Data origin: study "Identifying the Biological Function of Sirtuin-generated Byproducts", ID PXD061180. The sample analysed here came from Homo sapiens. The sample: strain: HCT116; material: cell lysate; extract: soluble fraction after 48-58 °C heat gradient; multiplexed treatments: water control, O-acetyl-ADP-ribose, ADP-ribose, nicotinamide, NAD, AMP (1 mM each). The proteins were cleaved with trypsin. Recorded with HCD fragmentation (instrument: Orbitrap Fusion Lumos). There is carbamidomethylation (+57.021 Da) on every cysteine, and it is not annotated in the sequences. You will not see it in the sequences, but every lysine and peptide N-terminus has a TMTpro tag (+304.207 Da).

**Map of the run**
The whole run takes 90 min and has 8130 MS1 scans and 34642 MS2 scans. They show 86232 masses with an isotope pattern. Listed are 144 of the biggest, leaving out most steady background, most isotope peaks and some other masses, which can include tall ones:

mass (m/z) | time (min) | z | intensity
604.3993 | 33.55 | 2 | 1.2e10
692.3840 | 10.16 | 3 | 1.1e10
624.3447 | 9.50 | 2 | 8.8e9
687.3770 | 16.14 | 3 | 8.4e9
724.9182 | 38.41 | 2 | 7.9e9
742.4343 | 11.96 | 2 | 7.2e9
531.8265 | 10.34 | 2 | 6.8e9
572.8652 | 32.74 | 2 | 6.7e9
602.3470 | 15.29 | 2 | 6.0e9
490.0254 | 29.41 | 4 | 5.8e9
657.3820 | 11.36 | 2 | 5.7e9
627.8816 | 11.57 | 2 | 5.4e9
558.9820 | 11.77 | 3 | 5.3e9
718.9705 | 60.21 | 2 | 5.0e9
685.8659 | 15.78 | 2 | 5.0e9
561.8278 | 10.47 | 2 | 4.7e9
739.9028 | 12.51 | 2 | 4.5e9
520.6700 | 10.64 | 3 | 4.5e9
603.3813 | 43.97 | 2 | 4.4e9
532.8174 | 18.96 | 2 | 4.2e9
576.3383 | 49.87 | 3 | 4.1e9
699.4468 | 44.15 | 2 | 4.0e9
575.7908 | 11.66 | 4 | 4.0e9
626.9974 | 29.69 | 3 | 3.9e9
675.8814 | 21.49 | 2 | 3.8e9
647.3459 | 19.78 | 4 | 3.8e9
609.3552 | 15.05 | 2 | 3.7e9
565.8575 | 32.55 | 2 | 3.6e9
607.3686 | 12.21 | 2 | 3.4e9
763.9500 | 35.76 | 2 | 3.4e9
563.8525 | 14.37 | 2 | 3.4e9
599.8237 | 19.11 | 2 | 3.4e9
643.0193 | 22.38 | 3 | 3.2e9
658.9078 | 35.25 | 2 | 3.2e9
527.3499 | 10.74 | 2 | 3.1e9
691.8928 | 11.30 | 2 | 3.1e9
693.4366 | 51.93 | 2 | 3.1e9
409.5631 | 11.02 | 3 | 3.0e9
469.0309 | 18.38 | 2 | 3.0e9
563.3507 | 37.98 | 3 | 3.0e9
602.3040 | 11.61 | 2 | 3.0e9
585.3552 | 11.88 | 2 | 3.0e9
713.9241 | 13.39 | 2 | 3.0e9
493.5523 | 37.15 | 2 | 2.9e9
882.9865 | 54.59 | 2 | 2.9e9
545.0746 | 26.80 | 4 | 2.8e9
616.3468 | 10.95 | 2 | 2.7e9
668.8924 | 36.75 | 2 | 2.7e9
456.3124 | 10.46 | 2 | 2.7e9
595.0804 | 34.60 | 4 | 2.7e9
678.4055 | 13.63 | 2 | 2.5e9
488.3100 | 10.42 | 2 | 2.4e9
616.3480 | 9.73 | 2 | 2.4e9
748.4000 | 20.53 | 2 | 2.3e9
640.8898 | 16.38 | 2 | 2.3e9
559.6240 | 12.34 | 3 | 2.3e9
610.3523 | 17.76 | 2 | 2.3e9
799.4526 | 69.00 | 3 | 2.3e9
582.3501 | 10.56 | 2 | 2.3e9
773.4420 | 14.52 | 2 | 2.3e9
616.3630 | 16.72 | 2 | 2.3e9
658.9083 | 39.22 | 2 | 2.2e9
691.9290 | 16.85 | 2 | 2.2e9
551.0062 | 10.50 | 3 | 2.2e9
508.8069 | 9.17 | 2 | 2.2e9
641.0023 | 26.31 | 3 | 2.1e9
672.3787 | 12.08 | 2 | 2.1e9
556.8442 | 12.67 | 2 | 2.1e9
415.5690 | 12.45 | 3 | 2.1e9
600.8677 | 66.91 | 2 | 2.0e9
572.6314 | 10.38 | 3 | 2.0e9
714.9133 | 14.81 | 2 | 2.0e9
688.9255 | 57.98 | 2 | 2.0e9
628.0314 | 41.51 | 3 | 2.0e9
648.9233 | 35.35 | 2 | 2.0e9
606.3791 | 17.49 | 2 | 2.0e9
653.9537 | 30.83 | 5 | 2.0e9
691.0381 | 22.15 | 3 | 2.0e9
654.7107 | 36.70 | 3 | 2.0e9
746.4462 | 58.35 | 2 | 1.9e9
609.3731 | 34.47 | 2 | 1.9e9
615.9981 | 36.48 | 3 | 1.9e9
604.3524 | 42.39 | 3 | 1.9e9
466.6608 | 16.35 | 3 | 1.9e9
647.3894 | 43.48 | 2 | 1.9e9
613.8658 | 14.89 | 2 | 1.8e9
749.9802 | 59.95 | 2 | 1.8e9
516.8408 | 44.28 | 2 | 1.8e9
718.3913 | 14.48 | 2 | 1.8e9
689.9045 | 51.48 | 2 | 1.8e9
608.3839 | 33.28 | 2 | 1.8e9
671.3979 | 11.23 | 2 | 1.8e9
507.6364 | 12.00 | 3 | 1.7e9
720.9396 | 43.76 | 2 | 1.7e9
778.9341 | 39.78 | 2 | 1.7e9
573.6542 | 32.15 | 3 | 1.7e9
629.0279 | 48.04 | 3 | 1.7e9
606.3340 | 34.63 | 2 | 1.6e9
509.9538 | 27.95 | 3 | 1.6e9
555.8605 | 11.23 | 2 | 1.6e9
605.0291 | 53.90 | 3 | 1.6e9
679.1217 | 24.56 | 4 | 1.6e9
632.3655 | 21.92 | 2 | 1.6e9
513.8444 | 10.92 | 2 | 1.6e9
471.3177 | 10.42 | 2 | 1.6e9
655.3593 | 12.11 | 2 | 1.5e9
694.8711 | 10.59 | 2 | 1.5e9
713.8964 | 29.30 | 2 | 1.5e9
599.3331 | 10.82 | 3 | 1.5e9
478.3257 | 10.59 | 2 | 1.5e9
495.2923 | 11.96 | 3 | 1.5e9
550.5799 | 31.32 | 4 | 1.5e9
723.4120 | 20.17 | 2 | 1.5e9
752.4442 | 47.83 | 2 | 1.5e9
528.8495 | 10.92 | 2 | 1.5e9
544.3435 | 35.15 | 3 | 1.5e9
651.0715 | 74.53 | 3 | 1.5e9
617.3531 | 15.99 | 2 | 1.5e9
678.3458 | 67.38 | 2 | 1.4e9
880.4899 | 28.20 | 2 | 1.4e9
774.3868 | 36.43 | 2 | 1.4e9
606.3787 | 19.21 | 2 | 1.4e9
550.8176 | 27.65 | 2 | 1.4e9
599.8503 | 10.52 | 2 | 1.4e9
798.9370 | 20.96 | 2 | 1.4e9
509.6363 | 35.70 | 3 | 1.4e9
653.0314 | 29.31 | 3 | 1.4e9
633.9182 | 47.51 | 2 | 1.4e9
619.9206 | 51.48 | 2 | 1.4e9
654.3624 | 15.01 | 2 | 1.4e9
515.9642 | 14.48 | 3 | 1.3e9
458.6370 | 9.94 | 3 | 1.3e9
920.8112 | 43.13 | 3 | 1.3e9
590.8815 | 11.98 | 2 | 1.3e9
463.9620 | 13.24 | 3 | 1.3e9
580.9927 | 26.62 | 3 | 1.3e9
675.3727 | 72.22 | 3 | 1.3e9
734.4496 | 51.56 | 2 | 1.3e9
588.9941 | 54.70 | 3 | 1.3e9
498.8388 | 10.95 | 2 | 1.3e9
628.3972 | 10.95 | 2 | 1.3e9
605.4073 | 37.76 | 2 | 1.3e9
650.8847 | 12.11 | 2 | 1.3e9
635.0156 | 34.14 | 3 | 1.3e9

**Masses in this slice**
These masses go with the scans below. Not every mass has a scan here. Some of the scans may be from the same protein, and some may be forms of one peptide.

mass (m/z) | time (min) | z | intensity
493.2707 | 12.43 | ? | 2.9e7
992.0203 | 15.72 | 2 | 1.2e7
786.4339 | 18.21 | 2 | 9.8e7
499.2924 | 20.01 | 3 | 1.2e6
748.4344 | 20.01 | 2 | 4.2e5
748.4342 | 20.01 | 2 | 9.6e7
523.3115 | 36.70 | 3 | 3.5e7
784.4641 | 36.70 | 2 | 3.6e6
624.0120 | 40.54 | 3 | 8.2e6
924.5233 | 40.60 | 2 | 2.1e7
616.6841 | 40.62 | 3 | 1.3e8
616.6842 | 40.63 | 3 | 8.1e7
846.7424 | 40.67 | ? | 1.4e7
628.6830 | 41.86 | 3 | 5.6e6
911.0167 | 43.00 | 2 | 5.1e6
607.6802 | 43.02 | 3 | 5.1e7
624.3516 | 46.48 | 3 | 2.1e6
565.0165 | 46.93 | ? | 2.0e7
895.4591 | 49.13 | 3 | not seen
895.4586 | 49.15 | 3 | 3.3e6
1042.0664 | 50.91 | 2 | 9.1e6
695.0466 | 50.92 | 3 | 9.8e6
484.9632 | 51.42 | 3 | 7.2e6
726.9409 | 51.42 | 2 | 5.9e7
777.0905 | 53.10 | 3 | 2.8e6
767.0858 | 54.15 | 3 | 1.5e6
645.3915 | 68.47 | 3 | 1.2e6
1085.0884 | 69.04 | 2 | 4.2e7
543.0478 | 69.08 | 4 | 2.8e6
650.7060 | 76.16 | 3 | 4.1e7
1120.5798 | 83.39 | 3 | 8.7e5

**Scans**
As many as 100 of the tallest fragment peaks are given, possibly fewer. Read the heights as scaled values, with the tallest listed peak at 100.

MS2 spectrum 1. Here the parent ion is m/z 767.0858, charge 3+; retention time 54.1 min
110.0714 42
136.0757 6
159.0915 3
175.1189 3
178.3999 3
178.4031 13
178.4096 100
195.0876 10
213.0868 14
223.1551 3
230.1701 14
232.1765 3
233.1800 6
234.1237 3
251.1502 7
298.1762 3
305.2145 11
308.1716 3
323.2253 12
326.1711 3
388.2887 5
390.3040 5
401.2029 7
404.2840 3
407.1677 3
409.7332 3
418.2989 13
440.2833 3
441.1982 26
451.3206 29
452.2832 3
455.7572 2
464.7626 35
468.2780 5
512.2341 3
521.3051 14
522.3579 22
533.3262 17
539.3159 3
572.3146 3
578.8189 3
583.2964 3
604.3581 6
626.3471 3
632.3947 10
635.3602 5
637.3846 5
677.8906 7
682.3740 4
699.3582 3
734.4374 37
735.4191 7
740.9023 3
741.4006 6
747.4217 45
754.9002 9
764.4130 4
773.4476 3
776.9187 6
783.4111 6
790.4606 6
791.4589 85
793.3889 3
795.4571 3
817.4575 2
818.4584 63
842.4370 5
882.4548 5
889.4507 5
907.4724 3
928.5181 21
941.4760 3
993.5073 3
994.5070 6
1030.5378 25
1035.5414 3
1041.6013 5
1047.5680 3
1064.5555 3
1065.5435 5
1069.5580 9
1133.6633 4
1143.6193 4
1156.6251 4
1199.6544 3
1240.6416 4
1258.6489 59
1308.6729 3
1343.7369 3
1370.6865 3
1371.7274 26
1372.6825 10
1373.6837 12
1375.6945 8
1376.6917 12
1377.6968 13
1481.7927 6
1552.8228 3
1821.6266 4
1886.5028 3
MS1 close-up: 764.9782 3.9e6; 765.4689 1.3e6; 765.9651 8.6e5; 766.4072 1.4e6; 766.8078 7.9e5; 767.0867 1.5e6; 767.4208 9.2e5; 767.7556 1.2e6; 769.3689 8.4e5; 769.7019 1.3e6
Peak labels: y1+ = 451.32, y2+ = 522.36, y3+ = 637.38, y4+ = 734.44, y5+ = 791.46, y6+ = 928.52, y6++ = 464.76, y7+ = 1041.60, y7++ = 521.31, y8+ = 1156.63, y8++ = 578.82, y9++ = 635.36, y11+ = 1481.79, y11++ = 741.40, y12+ = 1552.82, y12++ = 776.92, y15++ = 941.48, b1+ = 418.30, b2+ = 533.33, b3+ = 632.39, b4+ = 747.42, b5+ = 818.46, b7+ = 1030.54, b8+ = 1143.62, b9+ = 1258.65, b10+ = 1371.73, b11++ = 754.90, b12++ = 783.41, b14++ = 889.45, y5-H2O+ = 773.45, y6-H2O++ = 455.76, b9-H2O+ = 1240.64, a1+ = 390.30, a5+ = 790.46, a10+ = 1343.74, HG internal = 195.09, PD internal = 213.09, IH-CO internal = 223.16, IH internal = 251.15, IHG internal = 308.17, PDI internal = 326.17, HGPD internal = 407.17, PDID internal = 441.20, immonium H = 110.07, cleaved tag = 305.21
Best hit: IDVDAPDIDIHGPDAK, 99%

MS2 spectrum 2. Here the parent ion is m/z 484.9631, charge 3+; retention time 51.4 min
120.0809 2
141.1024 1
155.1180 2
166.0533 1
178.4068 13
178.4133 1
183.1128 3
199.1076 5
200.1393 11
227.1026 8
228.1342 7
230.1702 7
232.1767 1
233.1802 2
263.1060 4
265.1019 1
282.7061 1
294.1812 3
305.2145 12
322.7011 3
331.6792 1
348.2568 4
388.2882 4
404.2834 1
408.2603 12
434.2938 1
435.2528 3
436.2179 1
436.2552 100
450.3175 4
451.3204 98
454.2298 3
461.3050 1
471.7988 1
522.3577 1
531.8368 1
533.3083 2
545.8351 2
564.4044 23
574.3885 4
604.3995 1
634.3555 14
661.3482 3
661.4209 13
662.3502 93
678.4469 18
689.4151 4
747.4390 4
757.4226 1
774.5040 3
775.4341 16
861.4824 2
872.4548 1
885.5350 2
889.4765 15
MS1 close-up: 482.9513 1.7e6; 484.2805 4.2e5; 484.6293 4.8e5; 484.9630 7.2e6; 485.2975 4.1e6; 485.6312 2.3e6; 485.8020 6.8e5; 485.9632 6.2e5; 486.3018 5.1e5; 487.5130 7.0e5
Peak labels: y1+ = 451.32, y2+ = 564.40, y2++ = 282.71, y3+ = 678.45, b1+ = 436.26, b2+ = 533.31, b3+ = 662.35, b4+ = 775.43, b5+ = 889.48, y1-NH3+ = 434.29, y3-NH3+ = 661.42, y4-NH3+ = 774.50, b4-H2O+ = 757.42, b5-NH3+ = 872.45, a1+ = 408.26, a3+ = 634.36, a4+ = 747.44, a5+ = 861.48, PE-CO internal = 199.11, IN-CO internal = 200.14, PE internal = 227.10, IN internal = 228.13, PEIN internal = 454.23, cleaved tag = 305.21
Best hit: MPEINIK, 99%

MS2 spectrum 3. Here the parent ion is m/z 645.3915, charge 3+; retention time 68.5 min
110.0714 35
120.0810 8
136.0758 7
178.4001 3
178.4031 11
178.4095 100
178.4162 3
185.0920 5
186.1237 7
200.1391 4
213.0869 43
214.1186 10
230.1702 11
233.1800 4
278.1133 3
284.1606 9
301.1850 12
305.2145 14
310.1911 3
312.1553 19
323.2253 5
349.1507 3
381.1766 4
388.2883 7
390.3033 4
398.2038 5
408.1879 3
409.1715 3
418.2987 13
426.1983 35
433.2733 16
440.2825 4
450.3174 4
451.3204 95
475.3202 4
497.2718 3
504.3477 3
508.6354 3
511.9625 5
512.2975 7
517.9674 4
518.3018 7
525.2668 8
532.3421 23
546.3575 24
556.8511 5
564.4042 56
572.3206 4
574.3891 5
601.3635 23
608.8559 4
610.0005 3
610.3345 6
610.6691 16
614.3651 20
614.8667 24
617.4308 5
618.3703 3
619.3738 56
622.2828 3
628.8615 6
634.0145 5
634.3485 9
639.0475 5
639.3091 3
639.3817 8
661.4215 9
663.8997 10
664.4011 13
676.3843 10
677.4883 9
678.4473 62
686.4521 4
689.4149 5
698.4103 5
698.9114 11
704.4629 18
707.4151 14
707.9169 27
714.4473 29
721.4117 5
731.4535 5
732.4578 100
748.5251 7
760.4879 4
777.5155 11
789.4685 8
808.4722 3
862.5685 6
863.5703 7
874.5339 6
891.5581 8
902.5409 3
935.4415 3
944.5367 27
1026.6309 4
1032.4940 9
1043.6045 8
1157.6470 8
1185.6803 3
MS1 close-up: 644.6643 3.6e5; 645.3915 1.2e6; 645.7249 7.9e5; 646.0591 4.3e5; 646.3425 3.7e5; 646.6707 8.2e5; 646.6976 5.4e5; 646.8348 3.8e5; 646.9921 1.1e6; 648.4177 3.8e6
Peak labels: y1+ = 451.32, y2+ = 564.40, y3+ = 678.45, y4+ = 777.52, y5+ = 891.56, b1+ = 433.27, b2+ = 532.34, b3+ = 619.37, b4+ = 732.46, b6+ = 944.54, b7+ = 1043.60, b8+ = 1157.65, y3-NH3+ = 661.42, y4-NH3+ = 760.49, y5-NH3+ = 874.53, y8-NH3+ = 1185.68, b3-H2O+ = 601.36, b4-H2O+ = 714.45, a2+ = 504.35, a4+ = 704.46, precursor-H2O+++ = 639.38, PD-CO internal = 185.09, VN-CO internal = 186.12, PD internal = 213.09, VN internal = 214.12, PDV internal = 312.16, PDVN internal = 426.20, PDVNV internal = 525.27, PDVNVN internal = 639.31, cleaved tag = 305.21
Best hit: QVSIPDVNVNLK, 99%

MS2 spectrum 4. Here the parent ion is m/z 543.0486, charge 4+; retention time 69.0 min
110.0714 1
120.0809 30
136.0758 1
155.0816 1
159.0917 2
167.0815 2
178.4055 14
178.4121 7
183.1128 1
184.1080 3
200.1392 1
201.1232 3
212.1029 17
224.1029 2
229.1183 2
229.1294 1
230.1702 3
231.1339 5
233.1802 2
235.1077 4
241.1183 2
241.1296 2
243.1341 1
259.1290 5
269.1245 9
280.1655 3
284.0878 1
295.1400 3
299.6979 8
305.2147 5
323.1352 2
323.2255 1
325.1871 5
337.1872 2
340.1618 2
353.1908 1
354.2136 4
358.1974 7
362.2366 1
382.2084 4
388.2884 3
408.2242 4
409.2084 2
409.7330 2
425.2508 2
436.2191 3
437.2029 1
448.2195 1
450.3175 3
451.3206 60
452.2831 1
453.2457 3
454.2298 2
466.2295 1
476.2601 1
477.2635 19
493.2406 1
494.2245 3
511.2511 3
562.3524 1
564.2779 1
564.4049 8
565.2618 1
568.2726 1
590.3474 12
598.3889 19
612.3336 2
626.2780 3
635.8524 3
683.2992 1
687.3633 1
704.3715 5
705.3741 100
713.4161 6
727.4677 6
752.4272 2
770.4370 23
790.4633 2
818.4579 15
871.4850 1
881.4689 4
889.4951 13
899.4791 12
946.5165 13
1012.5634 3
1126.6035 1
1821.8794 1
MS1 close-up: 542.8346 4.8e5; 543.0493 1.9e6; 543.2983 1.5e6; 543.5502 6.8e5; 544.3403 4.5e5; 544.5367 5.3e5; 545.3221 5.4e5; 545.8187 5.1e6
Peak labels: y1+ = 451.32, y2+ = 598.39, y2++ = 299.70, y3+ = 713.42, y4+ = 770.44, y5+ = 899.48, y6+ = 1012.56, y7+ = 1126.60, y8++ = 612.33, b1+ = 362.24, b2+ = 477.26, b3+ = 590.35, b4+ = 705.37, b5+ = 818.46, b6+ = 889.50, b7+ = 946.52, y4-H2O+ = 752.43, y5-H2O+ = 881.47, b4-H2O+ = 687.36, b6-H2O+ = 871.49, a3+ = 562.35, a5+ = 790.46, GP internal = 155.08, PN-CO internal = 184.11, DL-CO internal = 201.12, PN internal = 212.10, DL internal = 229.12, LE internal = 243.13, GPN internal = 269.12, PNL internal = 325.19, AGPN internal = 340.16, GPNL internal = 382.21, PNLE internal = 454.23, PNLEG internal = 511.25, PNLEGD internal = 626.28, immonium F = 120.08, cleaved tag = 305.21
Best hit: GDLDIAGPNLEGDFK, 99%

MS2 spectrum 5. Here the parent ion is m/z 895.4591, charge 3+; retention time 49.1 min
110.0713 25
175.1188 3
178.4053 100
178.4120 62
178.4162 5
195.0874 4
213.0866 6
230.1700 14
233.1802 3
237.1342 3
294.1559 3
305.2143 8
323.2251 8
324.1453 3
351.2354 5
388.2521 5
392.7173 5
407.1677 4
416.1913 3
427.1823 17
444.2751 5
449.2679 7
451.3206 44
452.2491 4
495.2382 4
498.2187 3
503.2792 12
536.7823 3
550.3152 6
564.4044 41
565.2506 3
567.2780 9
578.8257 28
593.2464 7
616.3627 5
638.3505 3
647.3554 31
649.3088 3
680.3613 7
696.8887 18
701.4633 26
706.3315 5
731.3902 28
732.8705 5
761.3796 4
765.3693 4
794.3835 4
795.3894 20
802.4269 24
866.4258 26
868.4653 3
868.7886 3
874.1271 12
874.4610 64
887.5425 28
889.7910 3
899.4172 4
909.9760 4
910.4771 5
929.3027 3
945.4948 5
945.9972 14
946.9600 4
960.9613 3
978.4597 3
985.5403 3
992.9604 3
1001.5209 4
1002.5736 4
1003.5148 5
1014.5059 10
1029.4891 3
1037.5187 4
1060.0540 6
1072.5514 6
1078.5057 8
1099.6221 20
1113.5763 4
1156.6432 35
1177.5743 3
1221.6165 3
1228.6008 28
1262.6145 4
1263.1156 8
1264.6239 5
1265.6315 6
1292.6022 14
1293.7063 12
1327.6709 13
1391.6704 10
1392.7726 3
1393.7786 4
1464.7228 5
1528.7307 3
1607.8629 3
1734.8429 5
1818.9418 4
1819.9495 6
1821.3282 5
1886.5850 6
Peak labels: y1+ = 451.32, y2+ = 564.40, y3+ = 701.46, y3++ = 351.24, y4+ = 887.54, y4++ = 444.28, y5+ = 1002.57, y6+ = 1099.62, y6++ = 550.32, y7+ = 1156.64, y7++ = 578.83, y8+ = 1293.71, y8++ = 647.36, y9+ = 1392.77, y9++ = 696.89, y13+ = 1818.94, y13++ = 909.98, y14++ = 945.49, b1+ = 452.25, b2+ = 567.28, b3+ = 680.36, b4+ = 795.39, b5+ = 866.43, b7+ = 1078.51, b8+ = 1177.57, b9+ = 1292.60, b10+ = 1391.67, b11+ = 1528.73, b14++ = 899.42, y5-NH3+ = 985.54, y8-H2O++ = 638.35, b2-CH4SO+ = 503.28, b3-CH4SO+ = 616.36, b4-CH4SO+ = 731.39, b5-CH4SO+ = 802.43, b7-CH4SO+ = 1014.51, b8-CH4SO+ = 1113.58, b9-CH4SO+ = 1228.60, b10-CH4SO+ = 1327.67, b11-CH4SO+ = 1464.72, precursor-CH4SO+++ = 874.13, precursor-NH3+++ = 889.79, HG internal = 195.09, PD internal = 213.09, VH internal = 237.13, VHG internal = 294.16, WH internal = 324.15, HGPD internal = 407.17, PDVD internal = 427.18, PDWHL internal = 649.31, immonium H = 110.07, cleaved tag = 305.21, y13++ isotope = 910.48, y9+ isotope = 1393.78, y13+ isotope = 1819.95
Best hit: M[+15.9949]DIDAPDVDVHGPDWHLK, 99%

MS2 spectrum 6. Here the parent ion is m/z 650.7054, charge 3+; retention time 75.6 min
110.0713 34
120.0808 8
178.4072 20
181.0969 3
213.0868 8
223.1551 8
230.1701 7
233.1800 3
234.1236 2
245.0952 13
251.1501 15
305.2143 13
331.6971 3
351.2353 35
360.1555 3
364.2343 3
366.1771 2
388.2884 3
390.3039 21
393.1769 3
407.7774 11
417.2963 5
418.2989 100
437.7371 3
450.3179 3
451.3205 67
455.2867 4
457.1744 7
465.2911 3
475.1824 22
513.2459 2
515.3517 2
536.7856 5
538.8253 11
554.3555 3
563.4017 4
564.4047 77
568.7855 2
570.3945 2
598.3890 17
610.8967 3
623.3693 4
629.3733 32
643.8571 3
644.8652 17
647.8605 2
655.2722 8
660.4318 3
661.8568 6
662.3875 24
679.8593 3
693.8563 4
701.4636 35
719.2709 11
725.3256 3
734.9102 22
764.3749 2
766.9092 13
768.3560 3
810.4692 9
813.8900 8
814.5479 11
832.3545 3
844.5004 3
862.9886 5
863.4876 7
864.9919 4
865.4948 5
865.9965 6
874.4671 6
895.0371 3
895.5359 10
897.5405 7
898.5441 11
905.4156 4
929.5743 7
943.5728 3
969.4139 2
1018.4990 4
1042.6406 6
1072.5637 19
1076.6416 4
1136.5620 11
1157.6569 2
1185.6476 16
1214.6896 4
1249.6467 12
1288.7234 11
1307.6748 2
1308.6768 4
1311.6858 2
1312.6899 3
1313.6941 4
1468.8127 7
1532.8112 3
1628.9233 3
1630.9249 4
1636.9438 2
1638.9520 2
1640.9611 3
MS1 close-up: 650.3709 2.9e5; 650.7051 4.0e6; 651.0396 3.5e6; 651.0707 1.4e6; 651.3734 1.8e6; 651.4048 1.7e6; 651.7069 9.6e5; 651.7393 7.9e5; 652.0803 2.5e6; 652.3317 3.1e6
Peak labels: y1+ = 451.32, y2+ = 564.40, y3+ = 701.46, y3++ = 351.24, y4+ = 814.55, y4++ = 407.78, y5+ = 929.57, y5++ = 465.29, y6+ = 1076.64, y6++ = 538.83, y8+ = 1288.72, y8++ = 644.87, y10+ = 1532.81, y10++ = 766.91, b1+ = 418.30, b2+ = 515.35, b3+ = 662.39, b5+ = 874.47, b7+ = 1136.56, b8+ = 1249.65, b9++ = 693.86, y10-CH4SO+ = 1468.81, y10-CH4SO++ = 734.91, b3-CH4SO+ = 598.39, b5-CH4SO+ = 810.47, b7-CH4SO+ = 1072.56, b8-CH4SO+ = 1185.65, a1+ = 390.30, precursor-CH4SO+++ = 629.37, PD internal = 213.09, LH-CO internal = 223.16, PM[+15.9949] internal = 245.10, LH internal = 251.15, PDF internal = 360.16, LHL internal = 364.23, DLH internal = 366.18, PM[+15.9949]PD internal = 457.17, PDFD internal = 475.18, FDLH internal = 513.25, PM[+15.9949]PDFD internal = 719.27, PDFDLH internal = 725.33, immonium H = 110.07, immonium F = 120.08, cleaved tag = 305.21
Best hit: IPM[+15.9949]PDFDLHLK, 99%

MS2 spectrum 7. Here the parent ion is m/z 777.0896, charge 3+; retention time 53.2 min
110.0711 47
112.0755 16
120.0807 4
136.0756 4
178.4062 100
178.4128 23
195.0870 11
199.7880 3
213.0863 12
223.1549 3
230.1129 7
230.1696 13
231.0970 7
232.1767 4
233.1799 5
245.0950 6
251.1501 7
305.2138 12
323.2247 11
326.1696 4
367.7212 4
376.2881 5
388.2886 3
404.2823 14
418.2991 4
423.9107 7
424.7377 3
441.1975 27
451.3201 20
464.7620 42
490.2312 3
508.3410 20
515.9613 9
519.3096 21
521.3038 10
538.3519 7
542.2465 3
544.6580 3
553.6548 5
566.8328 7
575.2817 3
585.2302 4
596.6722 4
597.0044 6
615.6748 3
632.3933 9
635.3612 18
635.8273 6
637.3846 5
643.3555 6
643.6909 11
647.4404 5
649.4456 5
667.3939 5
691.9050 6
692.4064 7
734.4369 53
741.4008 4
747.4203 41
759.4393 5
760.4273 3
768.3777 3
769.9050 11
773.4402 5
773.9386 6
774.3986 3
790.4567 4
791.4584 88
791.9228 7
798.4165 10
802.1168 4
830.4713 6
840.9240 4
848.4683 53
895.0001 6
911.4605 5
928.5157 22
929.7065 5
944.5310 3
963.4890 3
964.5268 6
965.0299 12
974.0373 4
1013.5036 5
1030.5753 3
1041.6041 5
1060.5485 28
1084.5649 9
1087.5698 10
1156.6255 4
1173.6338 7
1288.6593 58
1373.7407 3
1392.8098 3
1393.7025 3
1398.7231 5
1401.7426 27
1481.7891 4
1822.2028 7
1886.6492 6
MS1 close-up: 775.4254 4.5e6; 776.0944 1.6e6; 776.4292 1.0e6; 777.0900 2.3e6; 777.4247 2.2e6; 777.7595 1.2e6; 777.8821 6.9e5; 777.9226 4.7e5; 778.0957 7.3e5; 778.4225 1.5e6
Peak labels: y1+ = 451.32, y2+ = 508.34, y3+ = 637.38, y4+ = 734.44, y4++ = 367.72, y5+ = 791.46, y6+ = 928.52, y6++ = 464.76, y7+ = 1041.60, y7++ = 521.30, y8+ = 1156.63, y9++ = 635.36, y11+ = 1481.79, y11++ = 741.40, y12++ = 791.92, y15++ = 963.49, b1+ = 404.28, b2+ = 519.31, b3+ = 632.39, b4+ = 747.42, b5+ = 848.47, b7+ = 1060.55, b8+ = 1173.63, b9+ = 1288.66, b10+ = 1401.74, b11++ = 769.91, b12++ = 798.42, b14++ = 911.46, y5-H2O+ = 773.44, y13-NH3++ = 840.92, a1+ = 376.29, a10+ = 1373.74, HG internal = 195.09, PD internal = 213.09, IH-CO internal = 223.15, IH internal = 251.15, PDI internal = 326.17, PDID internal = 441.20, immonium H = 110.07, cleaved tag = 305.21
Best hit: VDIDTPDIDIHGPEGK, 99%

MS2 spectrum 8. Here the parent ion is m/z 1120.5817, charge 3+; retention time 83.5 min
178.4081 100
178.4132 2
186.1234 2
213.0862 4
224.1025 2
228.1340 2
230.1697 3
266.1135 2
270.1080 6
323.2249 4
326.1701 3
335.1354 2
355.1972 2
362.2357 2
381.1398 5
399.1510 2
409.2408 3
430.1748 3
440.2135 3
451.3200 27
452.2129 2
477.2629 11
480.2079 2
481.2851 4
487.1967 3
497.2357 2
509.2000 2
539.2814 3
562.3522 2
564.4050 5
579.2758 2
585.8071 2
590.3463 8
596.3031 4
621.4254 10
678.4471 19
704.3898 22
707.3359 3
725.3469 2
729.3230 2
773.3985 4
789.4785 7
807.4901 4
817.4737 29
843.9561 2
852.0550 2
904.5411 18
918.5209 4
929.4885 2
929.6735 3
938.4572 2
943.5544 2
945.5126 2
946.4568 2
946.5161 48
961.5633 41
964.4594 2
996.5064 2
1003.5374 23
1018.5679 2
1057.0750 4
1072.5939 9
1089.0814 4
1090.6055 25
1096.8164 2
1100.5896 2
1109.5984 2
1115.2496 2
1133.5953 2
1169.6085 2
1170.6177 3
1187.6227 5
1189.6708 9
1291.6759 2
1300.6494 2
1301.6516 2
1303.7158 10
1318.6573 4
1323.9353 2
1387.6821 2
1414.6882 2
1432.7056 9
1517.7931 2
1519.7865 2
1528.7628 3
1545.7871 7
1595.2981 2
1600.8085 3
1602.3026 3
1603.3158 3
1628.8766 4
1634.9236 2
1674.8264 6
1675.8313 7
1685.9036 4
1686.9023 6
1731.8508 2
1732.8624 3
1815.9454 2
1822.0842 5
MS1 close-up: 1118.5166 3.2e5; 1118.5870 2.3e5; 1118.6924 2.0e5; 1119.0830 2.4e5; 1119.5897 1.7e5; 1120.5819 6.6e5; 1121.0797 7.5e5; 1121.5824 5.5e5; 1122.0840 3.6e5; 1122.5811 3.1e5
Peak labels: y1+ = 451.32, y2+ = 564.41, y3+ = 621.43, y4+ = 678.45, y5+ = 807.49, y6+ = 904.54, y7+ = 961.56, y7++ = 481.29, y8+ = 1090.61, y9+ = 1189.67, y10+ = 1303.72, y13+ = 1628.88, y14+ = 1685.90, b1+ = 362.24, b2+ = 477.26, b3+ = 590.35, b4+ = 704.39, b5+ = 817.47, b6+ = 946.52, b7+ = 1003.54, b8+ = 1100.59, b9+ = 1187.62, b10+ = 1318.66, b11+ = 1432.71, b12+ = 1545.79, b13+ = 1674.83, b14+ = 1731.85, y5-H2O+ = 789.48, y7-H2O+ = 943.55, y8-H2O+ = 1072.59, b6-NH3+ = 929.49, b9-H2O+ = 1169.61, b10-H2O+ = 1300.65, b11-H2O+ = 1414.69, b12-NH3+ = 1528.76, a3+ = 562.35, a6+ = 918.52, a12+ = 1517.79, PD internal = 213.09, IN internal = 228.13, GPD internal = 270.11, PDL internal = 326.17, EGPD internal = 399.15, PSMN internal = 430.17, PDLN internal = 440.21, PDLNV internal = 539.28, b10-H2O+ isotope = 1301.65, b13+ isotope = 1675.83, y14+ isotope = 1686.90, b14+ isotope = 1732.86
Best hit: GDINIEGPSMNIEGPDLNVEGPEGGLK, 99%

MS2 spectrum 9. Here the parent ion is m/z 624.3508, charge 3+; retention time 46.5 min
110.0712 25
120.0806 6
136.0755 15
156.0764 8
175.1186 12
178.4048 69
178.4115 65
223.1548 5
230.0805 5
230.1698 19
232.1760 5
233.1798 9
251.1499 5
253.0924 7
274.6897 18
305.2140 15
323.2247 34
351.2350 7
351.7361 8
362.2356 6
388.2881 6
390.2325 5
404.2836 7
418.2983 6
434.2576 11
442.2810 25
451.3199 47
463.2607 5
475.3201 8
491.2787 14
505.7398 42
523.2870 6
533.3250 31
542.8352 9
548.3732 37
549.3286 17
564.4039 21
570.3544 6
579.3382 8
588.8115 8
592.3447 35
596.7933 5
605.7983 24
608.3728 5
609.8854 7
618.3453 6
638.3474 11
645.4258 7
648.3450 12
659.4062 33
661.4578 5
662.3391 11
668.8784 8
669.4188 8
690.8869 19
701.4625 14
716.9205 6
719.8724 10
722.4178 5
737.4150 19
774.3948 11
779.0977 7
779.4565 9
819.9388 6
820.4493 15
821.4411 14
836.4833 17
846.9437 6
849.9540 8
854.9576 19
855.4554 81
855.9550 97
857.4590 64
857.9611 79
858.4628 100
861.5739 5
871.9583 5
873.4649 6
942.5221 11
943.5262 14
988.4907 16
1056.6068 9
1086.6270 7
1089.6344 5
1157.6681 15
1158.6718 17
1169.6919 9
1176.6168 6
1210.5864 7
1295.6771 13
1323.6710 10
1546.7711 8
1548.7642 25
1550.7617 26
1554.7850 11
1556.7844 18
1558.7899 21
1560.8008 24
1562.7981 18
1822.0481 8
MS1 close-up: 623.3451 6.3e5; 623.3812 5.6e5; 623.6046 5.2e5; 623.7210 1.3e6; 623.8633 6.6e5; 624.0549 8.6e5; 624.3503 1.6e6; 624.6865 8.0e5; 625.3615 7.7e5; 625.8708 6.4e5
Peak labels: y1+ = 451.32, y2+ = 548.37, y2++ = 274.69, y3+ = 661.46, y5+ = 861.57, y7++ = 549.33, y10++ = 690.89, b1+ = 362.24, b2+ = 491.28, b5+ = 774.39, b6+ = 873.46, b9+ = 1210.59, b10+ = 1323.67, b6-H2O+ = 855.46, a10+ = 1295.68, precursor-H2O+++ = 618.35, cleaved tag = 305.21
Best hit: GEGPEVDVTLPK, carrying a sodium ion in place of a proton (+21.982 Da) at an undetermined site, 90%

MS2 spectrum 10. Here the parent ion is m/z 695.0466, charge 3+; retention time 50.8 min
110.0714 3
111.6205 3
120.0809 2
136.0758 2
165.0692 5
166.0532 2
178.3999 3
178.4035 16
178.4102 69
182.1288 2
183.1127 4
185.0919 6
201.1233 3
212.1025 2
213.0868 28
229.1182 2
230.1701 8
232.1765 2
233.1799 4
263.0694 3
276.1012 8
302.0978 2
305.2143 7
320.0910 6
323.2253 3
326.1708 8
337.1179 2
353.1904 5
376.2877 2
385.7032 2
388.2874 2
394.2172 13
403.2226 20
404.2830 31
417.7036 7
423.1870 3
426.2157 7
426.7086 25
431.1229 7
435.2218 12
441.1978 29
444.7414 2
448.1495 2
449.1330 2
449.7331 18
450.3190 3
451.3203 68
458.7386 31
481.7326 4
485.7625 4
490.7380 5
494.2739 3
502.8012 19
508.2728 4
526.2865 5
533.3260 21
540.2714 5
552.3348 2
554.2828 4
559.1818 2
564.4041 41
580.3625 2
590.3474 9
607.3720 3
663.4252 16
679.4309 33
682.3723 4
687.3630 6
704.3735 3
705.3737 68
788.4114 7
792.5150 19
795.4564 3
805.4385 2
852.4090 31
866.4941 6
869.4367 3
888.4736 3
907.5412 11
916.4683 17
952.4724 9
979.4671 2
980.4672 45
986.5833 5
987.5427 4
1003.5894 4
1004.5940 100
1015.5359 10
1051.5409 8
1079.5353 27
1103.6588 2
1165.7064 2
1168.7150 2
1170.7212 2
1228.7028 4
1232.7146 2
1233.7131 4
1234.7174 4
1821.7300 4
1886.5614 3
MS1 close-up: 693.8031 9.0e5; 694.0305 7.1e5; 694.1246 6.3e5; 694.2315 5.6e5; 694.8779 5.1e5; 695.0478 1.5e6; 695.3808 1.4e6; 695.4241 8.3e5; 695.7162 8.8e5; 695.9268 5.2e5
Peak labels: y1+ = 451.32, y2+ = 564.40, y3+ = 679.43, y4+ = 792.52, y5+ = 907.54, y6+ = 1004.59, y6++ = 502.80, y7+ = 1103.66, y7++ = 552.33, b1+ = 404.28, b2+ = 533.33, b3+ = 590.35, b4+ = 705.37, b5+ = 852.41, b6+ = 980.47, b7+ = 1079.54, y6-H2O+ = 986.58, b4-H2O+ = 687.36, b5-CH4SO+ = 788.41, b6-CH4SO+ = 916.47, b7-CH4SO+ = 1015.54, a1+ = 376.29, a6+ = 952.47, a7+ = 1051.54, PD-CO internal = 185.09, DL-CO internal = 201.12, PD internal = 213.09, DL internal = 229.12, DM[+15.9949] internal = 263.07, M[+15.9949]Q internal = 276.10, EGD internal = 302.10, GDM[+15.9949] internal = 320.09, PDL internal = 326.17, PDLD internal = 441.20, GDM[+15.9949]Q internal = 448.15, EGDM[+15.9949] internal = 449.13, PDLDI internal = 554.28, cleaved tag = 305.21
Best hit: VEGDM[+15.9949]QVPDLDIK, 99%

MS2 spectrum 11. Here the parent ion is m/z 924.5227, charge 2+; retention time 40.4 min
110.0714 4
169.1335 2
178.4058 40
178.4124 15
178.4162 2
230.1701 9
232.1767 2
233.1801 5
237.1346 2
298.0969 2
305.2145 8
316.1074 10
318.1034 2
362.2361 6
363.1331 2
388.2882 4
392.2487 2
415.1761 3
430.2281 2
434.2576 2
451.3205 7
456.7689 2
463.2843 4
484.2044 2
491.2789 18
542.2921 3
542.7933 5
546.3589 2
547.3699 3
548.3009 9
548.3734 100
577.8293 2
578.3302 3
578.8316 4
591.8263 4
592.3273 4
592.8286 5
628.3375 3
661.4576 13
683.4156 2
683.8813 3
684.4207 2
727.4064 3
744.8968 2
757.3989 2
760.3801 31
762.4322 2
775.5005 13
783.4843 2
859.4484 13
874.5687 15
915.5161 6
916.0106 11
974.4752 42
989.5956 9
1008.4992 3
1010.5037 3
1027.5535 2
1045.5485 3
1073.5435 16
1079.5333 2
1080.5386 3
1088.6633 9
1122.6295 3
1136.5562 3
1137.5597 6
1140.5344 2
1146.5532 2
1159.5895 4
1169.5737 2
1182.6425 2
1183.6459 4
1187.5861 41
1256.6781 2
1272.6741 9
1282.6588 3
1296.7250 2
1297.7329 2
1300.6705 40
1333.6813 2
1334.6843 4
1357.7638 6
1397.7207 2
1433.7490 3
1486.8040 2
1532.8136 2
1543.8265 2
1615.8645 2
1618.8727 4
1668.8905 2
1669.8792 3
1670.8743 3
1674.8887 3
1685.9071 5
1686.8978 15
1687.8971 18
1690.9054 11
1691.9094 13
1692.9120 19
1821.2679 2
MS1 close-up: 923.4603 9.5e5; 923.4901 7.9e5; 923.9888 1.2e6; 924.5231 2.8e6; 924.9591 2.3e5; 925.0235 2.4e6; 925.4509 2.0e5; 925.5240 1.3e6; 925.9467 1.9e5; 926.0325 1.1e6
Peak labels: y1+ = 451.32, y2+ = 548.37, y3+ = 661.46, y4+ = 775.50, y5+ = 874.57, y6+ = 989.60, y7+ = 1088.66, y10+ = 1357.76, y11+ = 1486.80, b1+ = 362.24, b2+ = 491.28, b3+ = 548.30, b5+ = 760.38, b6+ = 859.45, b7+ = 974.48, b8+ = 1073.54, b9+ = 1187.59, b10+ = 1300.67, b11+ = 1397.72, b9-H2O+ = 1169.57, b10-H2O+ = 1282.66, a2+ = 463.28, a8+ = 1045.55, a9+ = 1159.59, a10+ = 1272.67, precursor-H2O++ = 915.52, precursor-NH3++ = 916.01, cleaved tag = 305.21
Best hit: GEGPDVDVNLPK, 99%

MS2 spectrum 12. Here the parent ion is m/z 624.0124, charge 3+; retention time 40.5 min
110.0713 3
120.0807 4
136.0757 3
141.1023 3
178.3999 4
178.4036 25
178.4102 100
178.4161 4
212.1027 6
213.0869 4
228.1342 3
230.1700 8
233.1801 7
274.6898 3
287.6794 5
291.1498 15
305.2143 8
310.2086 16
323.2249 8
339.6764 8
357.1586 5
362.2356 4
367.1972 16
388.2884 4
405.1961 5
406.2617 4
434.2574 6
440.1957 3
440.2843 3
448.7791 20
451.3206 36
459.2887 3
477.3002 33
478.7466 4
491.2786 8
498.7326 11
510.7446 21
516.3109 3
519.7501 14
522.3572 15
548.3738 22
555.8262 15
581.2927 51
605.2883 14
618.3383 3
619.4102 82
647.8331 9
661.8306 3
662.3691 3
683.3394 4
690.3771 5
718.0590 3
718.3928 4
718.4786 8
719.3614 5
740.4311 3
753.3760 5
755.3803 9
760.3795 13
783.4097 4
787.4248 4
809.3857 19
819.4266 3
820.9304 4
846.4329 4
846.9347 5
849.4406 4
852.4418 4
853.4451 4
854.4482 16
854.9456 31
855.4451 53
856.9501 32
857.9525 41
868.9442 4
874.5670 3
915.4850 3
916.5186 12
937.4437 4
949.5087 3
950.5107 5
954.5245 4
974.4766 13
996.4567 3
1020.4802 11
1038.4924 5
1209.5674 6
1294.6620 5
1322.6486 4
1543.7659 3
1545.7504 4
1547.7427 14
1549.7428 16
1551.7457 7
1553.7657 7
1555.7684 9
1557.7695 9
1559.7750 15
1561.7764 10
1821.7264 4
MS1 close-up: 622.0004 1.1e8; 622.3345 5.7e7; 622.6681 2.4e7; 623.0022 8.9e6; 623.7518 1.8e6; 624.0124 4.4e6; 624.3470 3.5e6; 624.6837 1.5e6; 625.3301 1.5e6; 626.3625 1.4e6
Peak labels: y1+ = 451.32, y2+ = 548.37, y2++ = 274.69, y5+ = 874.57, y7++ = 555.83, y10++ = 690.38, b1+ = 362.24, b2+ = 491.28, b5+ = 760.38, b7+ = 996.46, b9+ = 1209.57, b10+ = 1322.65, a10+ = 1294.66, precursor-NH3+++ = 618.34, cleaved tag = 305.21
Best hit: GEGPDVDVNLPK, carrying a sodium ion in place of a proton (+21.982 Da) at an undetermined site, 40%; or another sequence or form, 60%

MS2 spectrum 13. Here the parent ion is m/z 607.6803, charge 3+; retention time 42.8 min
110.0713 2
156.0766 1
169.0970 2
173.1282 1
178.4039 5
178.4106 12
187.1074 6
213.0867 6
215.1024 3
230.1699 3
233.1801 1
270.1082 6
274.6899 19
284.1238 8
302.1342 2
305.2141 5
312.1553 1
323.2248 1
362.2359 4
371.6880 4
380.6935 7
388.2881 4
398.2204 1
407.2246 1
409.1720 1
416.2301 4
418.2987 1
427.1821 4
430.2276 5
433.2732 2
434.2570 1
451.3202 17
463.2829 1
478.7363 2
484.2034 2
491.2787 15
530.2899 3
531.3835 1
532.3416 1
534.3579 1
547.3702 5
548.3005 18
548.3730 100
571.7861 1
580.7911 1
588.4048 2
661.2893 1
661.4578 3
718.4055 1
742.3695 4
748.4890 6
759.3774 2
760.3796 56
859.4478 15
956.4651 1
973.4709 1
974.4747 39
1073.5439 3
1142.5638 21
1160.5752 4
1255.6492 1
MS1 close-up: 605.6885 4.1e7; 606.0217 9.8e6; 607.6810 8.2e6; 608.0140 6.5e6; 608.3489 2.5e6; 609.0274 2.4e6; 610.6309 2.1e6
Peak labels: y1+ = 451.32, y2+ = 548.37, y2++ = 274.69, y3+ = 661.46, y4+ = 748.49, b1+ = 362.24, b2+ = 491.28, b3+ = 548.30, b5+ = 760.38, b6+ = 859.45, b7+ = 974.47, b8+ = 1073.54, b9+ = 1160.58, b3-H2O+ = 530.29, b5-H2O+ = 742.37, b7-H2O+ = 956.47, b9-H2O+ = 1142.56, b10-H2O+ = 1255.65, a2+ = 463.28, VS-H2O internal = 169.10, VS internal = 187.11, PD internal = 213.09, DV internal = 215.10, GPD internal = 270.11, EGP internal = 284.12, DVS internal = 302.13, PDV internal = 312.16, PDVD internal = 427.18, cleaved tag = 305.21
Best hit: GEGPDVDVSLPK, 99%

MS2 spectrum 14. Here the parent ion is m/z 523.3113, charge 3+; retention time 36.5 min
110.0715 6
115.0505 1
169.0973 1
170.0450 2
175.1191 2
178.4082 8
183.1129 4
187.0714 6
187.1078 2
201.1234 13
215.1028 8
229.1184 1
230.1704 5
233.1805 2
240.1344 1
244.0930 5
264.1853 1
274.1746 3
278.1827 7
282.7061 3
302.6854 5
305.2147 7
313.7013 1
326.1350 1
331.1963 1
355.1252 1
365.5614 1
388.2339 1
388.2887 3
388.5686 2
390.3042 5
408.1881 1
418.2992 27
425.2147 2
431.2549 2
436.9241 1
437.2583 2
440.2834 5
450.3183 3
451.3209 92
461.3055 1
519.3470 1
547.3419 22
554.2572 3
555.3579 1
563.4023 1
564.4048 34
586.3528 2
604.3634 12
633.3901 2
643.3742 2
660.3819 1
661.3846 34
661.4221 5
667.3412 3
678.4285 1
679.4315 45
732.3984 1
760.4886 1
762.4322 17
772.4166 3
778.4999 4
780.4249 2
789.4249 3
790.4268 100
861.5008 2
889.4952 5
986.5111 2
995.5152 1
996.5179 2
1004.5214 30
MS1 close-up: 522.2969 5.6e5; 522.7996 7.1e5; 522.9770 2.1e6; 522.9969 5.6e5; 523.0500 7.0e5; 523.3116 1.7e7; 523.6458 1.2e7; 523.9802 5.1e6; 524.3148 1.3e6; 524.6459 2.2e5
Peak labels: y1+ = 451.32, y2+ = 564.40, y2++ = 282.71, y3+ = 679.43, y4+ = 778.50, b1+ = 418.30, b2+ = 547.34, b3+ = 604.36, b4+ = 661.38, b5+ = 790.43, b6+ = 889.50, b7+ = 1004.52, y3-H2O+ = 661.42, y4-H2O+ = 760.49, b3-H2O+ = 586.35, b4-H2O+ = 643.37, b5-H2O+ = 772.42, b7-H2O+ = 986.51, a1+ = 390.30, a2+ = 519.35, a4+ = 633.39, a5+ = 762.43, a6+ = 861.50, GG internal = 115.05, EG internal = 187.07, VD-CO internal = 187.11, EV-CO internal = 201.12, VD internal = 215.10, EV internal = 229.12, EGG internal = 244.09, cleaved tag = 305.21
Best hit: LEGGEVDLK, 99%

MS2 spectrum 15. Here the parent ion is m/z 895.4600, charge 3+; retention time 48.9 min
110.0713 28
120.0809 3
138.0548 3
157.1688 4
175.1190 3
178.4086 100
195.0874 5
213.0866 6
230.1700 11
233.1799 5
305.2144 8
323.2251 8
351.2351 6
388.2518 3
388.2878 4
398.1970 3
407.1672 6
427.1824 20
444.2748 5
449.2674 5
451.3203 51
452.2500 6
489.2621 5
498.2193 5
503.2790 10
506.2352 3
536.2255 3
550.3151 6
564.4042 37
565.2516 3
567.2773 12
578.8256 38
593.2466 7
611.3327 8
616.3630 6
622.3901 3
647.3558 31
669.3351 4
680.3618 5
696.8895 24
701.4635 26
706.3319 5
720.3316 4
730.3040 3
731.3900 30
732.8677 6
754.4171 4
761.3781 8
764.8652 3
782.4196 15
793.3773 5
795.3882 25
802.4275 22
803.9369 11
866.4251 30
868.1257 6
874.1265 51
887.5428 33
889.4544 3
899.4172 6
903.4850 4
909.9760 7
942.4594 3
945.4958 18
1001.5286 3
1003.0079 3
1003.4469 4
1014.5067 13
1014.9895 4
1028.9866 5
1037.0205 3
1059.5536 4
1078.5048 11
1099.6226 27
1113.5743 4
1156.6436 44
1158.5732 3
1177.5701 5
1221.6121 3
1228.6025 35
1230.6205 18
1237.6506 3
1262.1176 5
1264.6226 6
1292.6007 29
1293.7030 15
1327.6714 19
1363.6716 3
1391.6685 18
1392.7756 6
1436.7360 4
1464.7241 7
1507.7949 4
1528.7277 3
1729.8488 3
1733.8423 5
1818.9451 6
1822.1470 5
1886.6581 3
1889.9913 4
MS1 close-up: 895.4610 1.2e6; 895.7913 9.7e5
The same precursor as scan 5 and at about the same time. Recurring here: that scan's y7++, y8+, y8++, y9+, y9++, y13+, y13++ and y14++.
Peak labels: y1+ = 451.32, y2+ = 564.40, y3+ = 701.46, y3++ = 351.24, y4+ = 887.54, y4++ = 444.27, y6+ = 1099.62, y6++ = 550.32, y7+ = 1156.64, y7++ = 578.83, y8+ = 1293.70, y8++ = 647.36, y9+ = 1392.78, y9++ = 696.89, y10+ = 1507.79, y11++ = 803.94, y13+ = 1818.95, y13++ = 909.98, y14+ = 1889.99, y14++ = 945.50, y15++ = 1003.01, y16++ = 1059.55, b1+ = 452.25, b2+ = 567.28, b3+ = 680.36, b4+ = 795.39, b5+ = 866.43, b7+ = 1078.50, b8+ = 1177.57, b9+ = 1292.60, b10+ = 1391.67, b11+ = 1528.73, b11++ = 764.87, b12++ = 793.38, b14++ = 899.42, b2-CH4SO+ = 503.28, b3-CH4SO+ = 616.36, b4-CH4SO+ = 731.39, b5-CH4SO+ = 802.43, b7-CH4SO+ = 1014.51, b8-CH4SO+ = 1113.57, b9-CH4SO+ = 1228.60, b10-CH4SO+ = 1327.67, b11-CH4SO+ = 1464.72, b14-CH4SO+ = 1733.84, a10+ = 1363.67, precursor-CH4SO+++ = 874.13, precursor-H2O+++ = 889.45, HG internal = 195.09, PD internal = 213.09, HGPD internal = 407.17, PDVD internal = 427.18, PDWH internal = 536.23, immonium H = 110.07, cleaved tag = 305.21
Best hit: M[+15.9949]DIDAPDVDVHGPDWHLK, 99%

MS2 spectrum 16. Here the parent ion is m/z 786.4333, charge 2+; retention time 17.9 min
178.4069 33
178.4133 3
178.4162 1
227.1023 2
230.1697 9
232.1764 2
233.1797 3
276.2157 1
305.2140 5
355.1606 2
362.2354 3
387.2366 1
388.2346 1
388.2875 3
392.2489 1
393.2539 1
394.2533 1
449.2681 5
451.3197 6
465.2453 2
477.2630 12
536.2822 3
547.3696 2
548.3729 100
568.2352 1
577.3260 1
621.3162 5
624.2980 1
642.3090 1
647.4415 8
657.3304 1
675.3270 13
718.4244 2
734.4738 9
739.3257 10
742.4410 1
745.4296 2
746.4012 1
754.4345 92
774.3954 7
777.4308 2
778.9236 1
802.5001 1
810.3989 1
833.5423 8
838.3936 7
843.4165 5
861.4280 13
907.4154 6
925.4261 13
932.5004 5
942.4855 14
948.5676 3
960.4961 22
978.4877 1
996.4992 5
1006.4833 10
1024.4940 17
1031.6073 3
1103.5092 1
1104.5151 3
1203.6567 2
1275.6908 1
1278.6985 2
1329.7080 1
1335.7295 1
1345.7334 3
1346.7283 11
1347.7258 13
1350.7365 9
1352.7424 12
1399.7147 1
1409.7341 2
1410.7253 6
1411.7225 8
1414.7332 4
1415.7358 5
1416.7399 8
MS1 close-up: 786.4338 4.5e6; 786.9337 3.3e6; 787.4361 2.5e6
Peak labels: y1+ = 451.32, y2+ = 548.37, y3+ = 647.44, y4+ = 734.47, y5+ = 833.54, y6+ = 948.57, b1+ = 362.24, b2+ = 477.26, b3+ = 624.30, b4+ = 739.33, b5+ = 838.39, b6+ = 925.43, b7+ = 1024.49, y7-CH4SO+ = 1031.61, b4-CH4SO+ = 675.33, b5-CH4SO+ = 774.40, b6-CH4SO+ = 861.43, b6-H2O+ = 907.42, b7-CH4SO+ = 960.50, b7-H2O+ = 1006.48, a2+ = 449.27, a5+ = 810.40, a7+ = 996.50, precursor-CH4SO++ = 754.43, precursor-H2O++ = 777.43, cleaved tag = 305.21
Best hit: GDM[+15.9949]DVSVPK, 99%

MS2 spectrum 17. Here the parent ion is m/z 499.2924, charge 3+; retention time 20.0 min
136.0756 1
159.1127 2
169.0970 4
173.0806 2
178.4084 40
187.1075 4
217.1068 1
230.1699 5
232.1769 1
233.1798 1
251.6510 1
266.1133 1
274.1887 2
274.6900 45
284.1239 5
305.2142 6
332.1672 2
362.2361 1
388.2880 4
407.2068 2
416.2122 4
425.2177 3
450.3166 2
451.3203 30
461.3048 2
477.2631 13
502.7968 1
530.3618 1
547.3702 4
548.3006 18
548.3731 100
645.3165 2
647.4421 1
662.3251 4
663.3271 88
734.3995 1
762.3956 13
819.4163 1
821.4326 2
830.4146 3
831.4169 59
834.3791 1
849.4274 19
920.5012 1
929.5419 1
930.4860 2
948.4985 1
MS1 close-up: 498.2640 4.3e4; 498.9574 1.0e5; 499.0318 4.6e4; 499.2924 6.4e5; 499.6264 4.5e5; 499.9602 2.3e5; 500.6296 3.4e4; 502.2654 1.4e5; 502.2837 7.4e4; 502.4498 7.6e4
Peak labels: y1+ = 451.32, y2+ = 548.37, y2++ = 274.69, y3+ = 647.44, b1+ = 362.24, b2+ = 477.26, b3+ = 548.30, b4+ = 663.33, b5+ = 762.40, b6+ = 849.43, b7+ = 948.50, y2-H2O+ = 530.36, b4-H2O+ = 645.32, b6-H2O+ = 831.42, b7-H2O+ = 930.49, a5+ = 734.40, a6+ = 821.43, a7+ = 920.50, VS-CO internal = 159.11, VS-H2O internal = 169.10, VS internal = 187.11, cleaved tag = 305.21
Best hit: GDADVSVPK, 99%

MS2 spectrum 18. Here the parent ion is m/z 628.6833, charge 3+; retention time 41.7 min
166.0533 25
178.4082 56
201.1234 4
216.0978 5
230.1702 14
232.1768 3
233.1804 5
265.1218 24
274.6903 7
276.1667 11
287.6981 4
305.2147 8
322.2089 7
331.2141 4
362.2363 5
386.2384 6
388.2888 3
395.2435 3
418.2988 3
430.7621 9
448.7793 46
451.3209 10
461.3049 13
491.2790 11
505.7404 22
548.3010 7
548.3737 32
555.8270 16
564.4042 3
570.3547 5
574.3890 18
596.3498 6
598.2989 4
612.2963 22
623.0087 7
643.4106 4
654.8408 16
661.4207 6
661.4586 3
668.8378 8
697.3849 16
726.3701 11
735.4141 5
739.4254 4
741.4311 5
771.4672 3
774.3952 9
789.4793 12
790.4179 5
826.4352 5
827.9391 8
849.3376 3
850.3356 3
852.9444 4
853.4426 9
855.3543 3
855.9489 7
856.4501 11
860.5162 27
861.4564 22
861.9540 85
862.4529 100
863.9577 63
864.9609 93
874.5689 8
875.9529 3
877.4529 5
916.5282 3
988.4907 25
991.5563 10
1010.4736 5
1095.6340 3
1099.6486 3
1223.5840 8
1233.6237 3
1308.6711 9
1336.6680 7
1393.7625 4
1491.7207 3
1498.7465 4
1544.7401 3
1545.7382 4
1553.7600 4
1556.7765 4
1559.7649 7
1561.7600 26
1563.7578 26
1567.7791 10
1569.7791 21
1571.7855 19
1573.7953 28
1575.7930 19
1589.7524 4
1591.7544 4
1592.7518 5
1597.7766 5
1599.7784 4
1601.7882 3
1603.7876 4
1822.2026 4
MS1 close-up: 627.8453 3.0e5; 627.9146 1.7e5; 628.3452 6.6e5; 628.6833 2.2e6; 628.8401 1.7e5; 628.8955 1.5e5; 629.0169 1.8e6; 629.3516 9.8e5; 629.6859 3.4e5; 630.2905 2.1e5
Peak labels: y1+ = 451.32, y2+ = 548.37, y2++ = 274.69, y3+ = 661.46, y5+ = 874.57, y7++ = 555.83, y10+ = 1393.76, y10++ = 697.38, b1+ = 362.24, b2+ = 491.28, b3+ = 548.30, b5+ = 774.40, b7+ = 1010.47, b9+ = 1223.58, b10+ = 1336.67, a10+ = 1308.67, precursor-NH3+++ = 623.01, cleaved tag = 305.21
Best hit: GEGPEVDVNLPK with a sodium ion in place of a proton (+21.982 Da) (unlocalised), 40%; or another sequence or form, 60%

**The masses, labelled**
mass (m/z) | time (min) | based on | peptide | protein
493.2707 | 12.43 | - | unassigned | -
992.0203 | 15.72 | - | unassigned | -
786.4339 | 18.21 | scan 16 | GDM[+15.9949]DVSVPK | AHNAK
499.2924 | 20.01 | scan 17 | GDADVSVPK | AHNAK
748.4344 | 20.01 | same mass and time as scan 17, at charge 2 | GDADVSVPK | AHNAK
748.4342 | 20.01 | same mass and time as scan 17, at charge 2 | GDADVSVPK | AHNAK
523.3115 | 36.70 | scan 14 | LEGGEVDLK | AHNAK
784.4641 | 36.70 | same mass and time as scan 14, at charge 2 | LEGGEVDLK | AHNAK
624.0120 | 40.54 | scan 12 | GEGPDVDVNLPK plus a sodium ion in place of a proton (+21.982 Da), site not determined (only a guess) | AHNAK, if the peptide is right
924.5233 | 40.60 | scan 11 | GEGPDVDVNLPK | AHNAK
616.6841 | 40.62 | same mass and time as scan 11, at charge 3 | GEGPDVDVNLPK | AHNAK
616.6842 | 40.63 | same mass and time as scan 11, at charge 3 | GEGPDVDVNLPK | AHNAK
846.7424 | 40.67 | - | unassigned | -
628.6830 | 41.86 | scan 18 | GEGPEVDVNLPK and a sodium ion in place of a proton (+21.982 Da), position not fixed by the fragments (only a guess) | AHNAK, if the peptide is right
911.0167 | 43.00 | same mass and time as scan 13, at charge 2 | GEGPDVDVSLPK | AHNAK
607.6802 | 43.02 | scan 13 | GEGPDVDVSLPK | AHNAK
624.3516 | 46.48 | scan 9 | GEGPEVDVTLPK and a sodium ion in place of a proton (+21.982 Da), position not fixed by the fragments | AHNAK
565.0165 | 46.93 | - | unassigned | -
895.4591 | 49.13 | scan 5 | M[+15.9949]DIDAPDVDVHGPDWHLK | AHNAK
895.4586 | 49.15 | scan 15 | M[+15.9949]DIDAPDVDVHGPDWHLK | AHNAK
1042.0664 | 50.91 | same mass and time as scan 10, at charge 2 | VEGDM[+15.9949]QVPDLDIK | AHNAK
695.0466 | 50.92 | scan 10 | VEGDM[+15.9949]QVPDLDIK | AHNAK
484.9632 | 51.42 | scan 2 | MPEINIK | AHNAK
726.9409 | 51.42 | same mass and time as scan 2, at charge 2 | MPEINIK | AHNAK
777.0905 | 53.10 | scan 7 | VDIDTPDIDIHGPEGK | AHNAK
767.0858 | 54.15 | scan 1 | IDVDAPDIDIHGPDAK | AHNAK
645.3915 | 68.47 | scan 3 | QVSIPDVNVNLK | AHNAK
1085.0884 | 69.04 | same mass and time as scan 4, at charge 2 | GDLDIAGPNLEGDFK | AHNAK
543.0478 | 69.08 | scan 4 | GDLDIAGPNLEGDFK | AHNAK
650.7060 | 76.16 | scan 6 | IPM[+15.9949]PDFDLHLK | AHNAK
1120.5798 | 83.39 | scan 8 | GDINIEGPSMNIEGPDLNVEGPEGGLK | AHNAK

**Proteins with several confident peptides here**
- Scans 1, 2, 3, 4, 5, 6, 7, 8, 9, 10, 11, 13, 14, 15, 16 and 17: 15 peptides of Neuroblast differentiation-associated protein AHNAK (AHNAK, Q09666). These scans cover residues 1669-1677, 1871-1879, 2030-2047, 2781-2792, 2963-2973, 3260-3275, 3431-3445, 3501-3527, 3617-3628, 3898-3910, 4096-4111, 4795-4806, 4839-4845, 4937-4945 and 5193-5204 of its 5890 residues. Scans 12 and 18 may belong here too.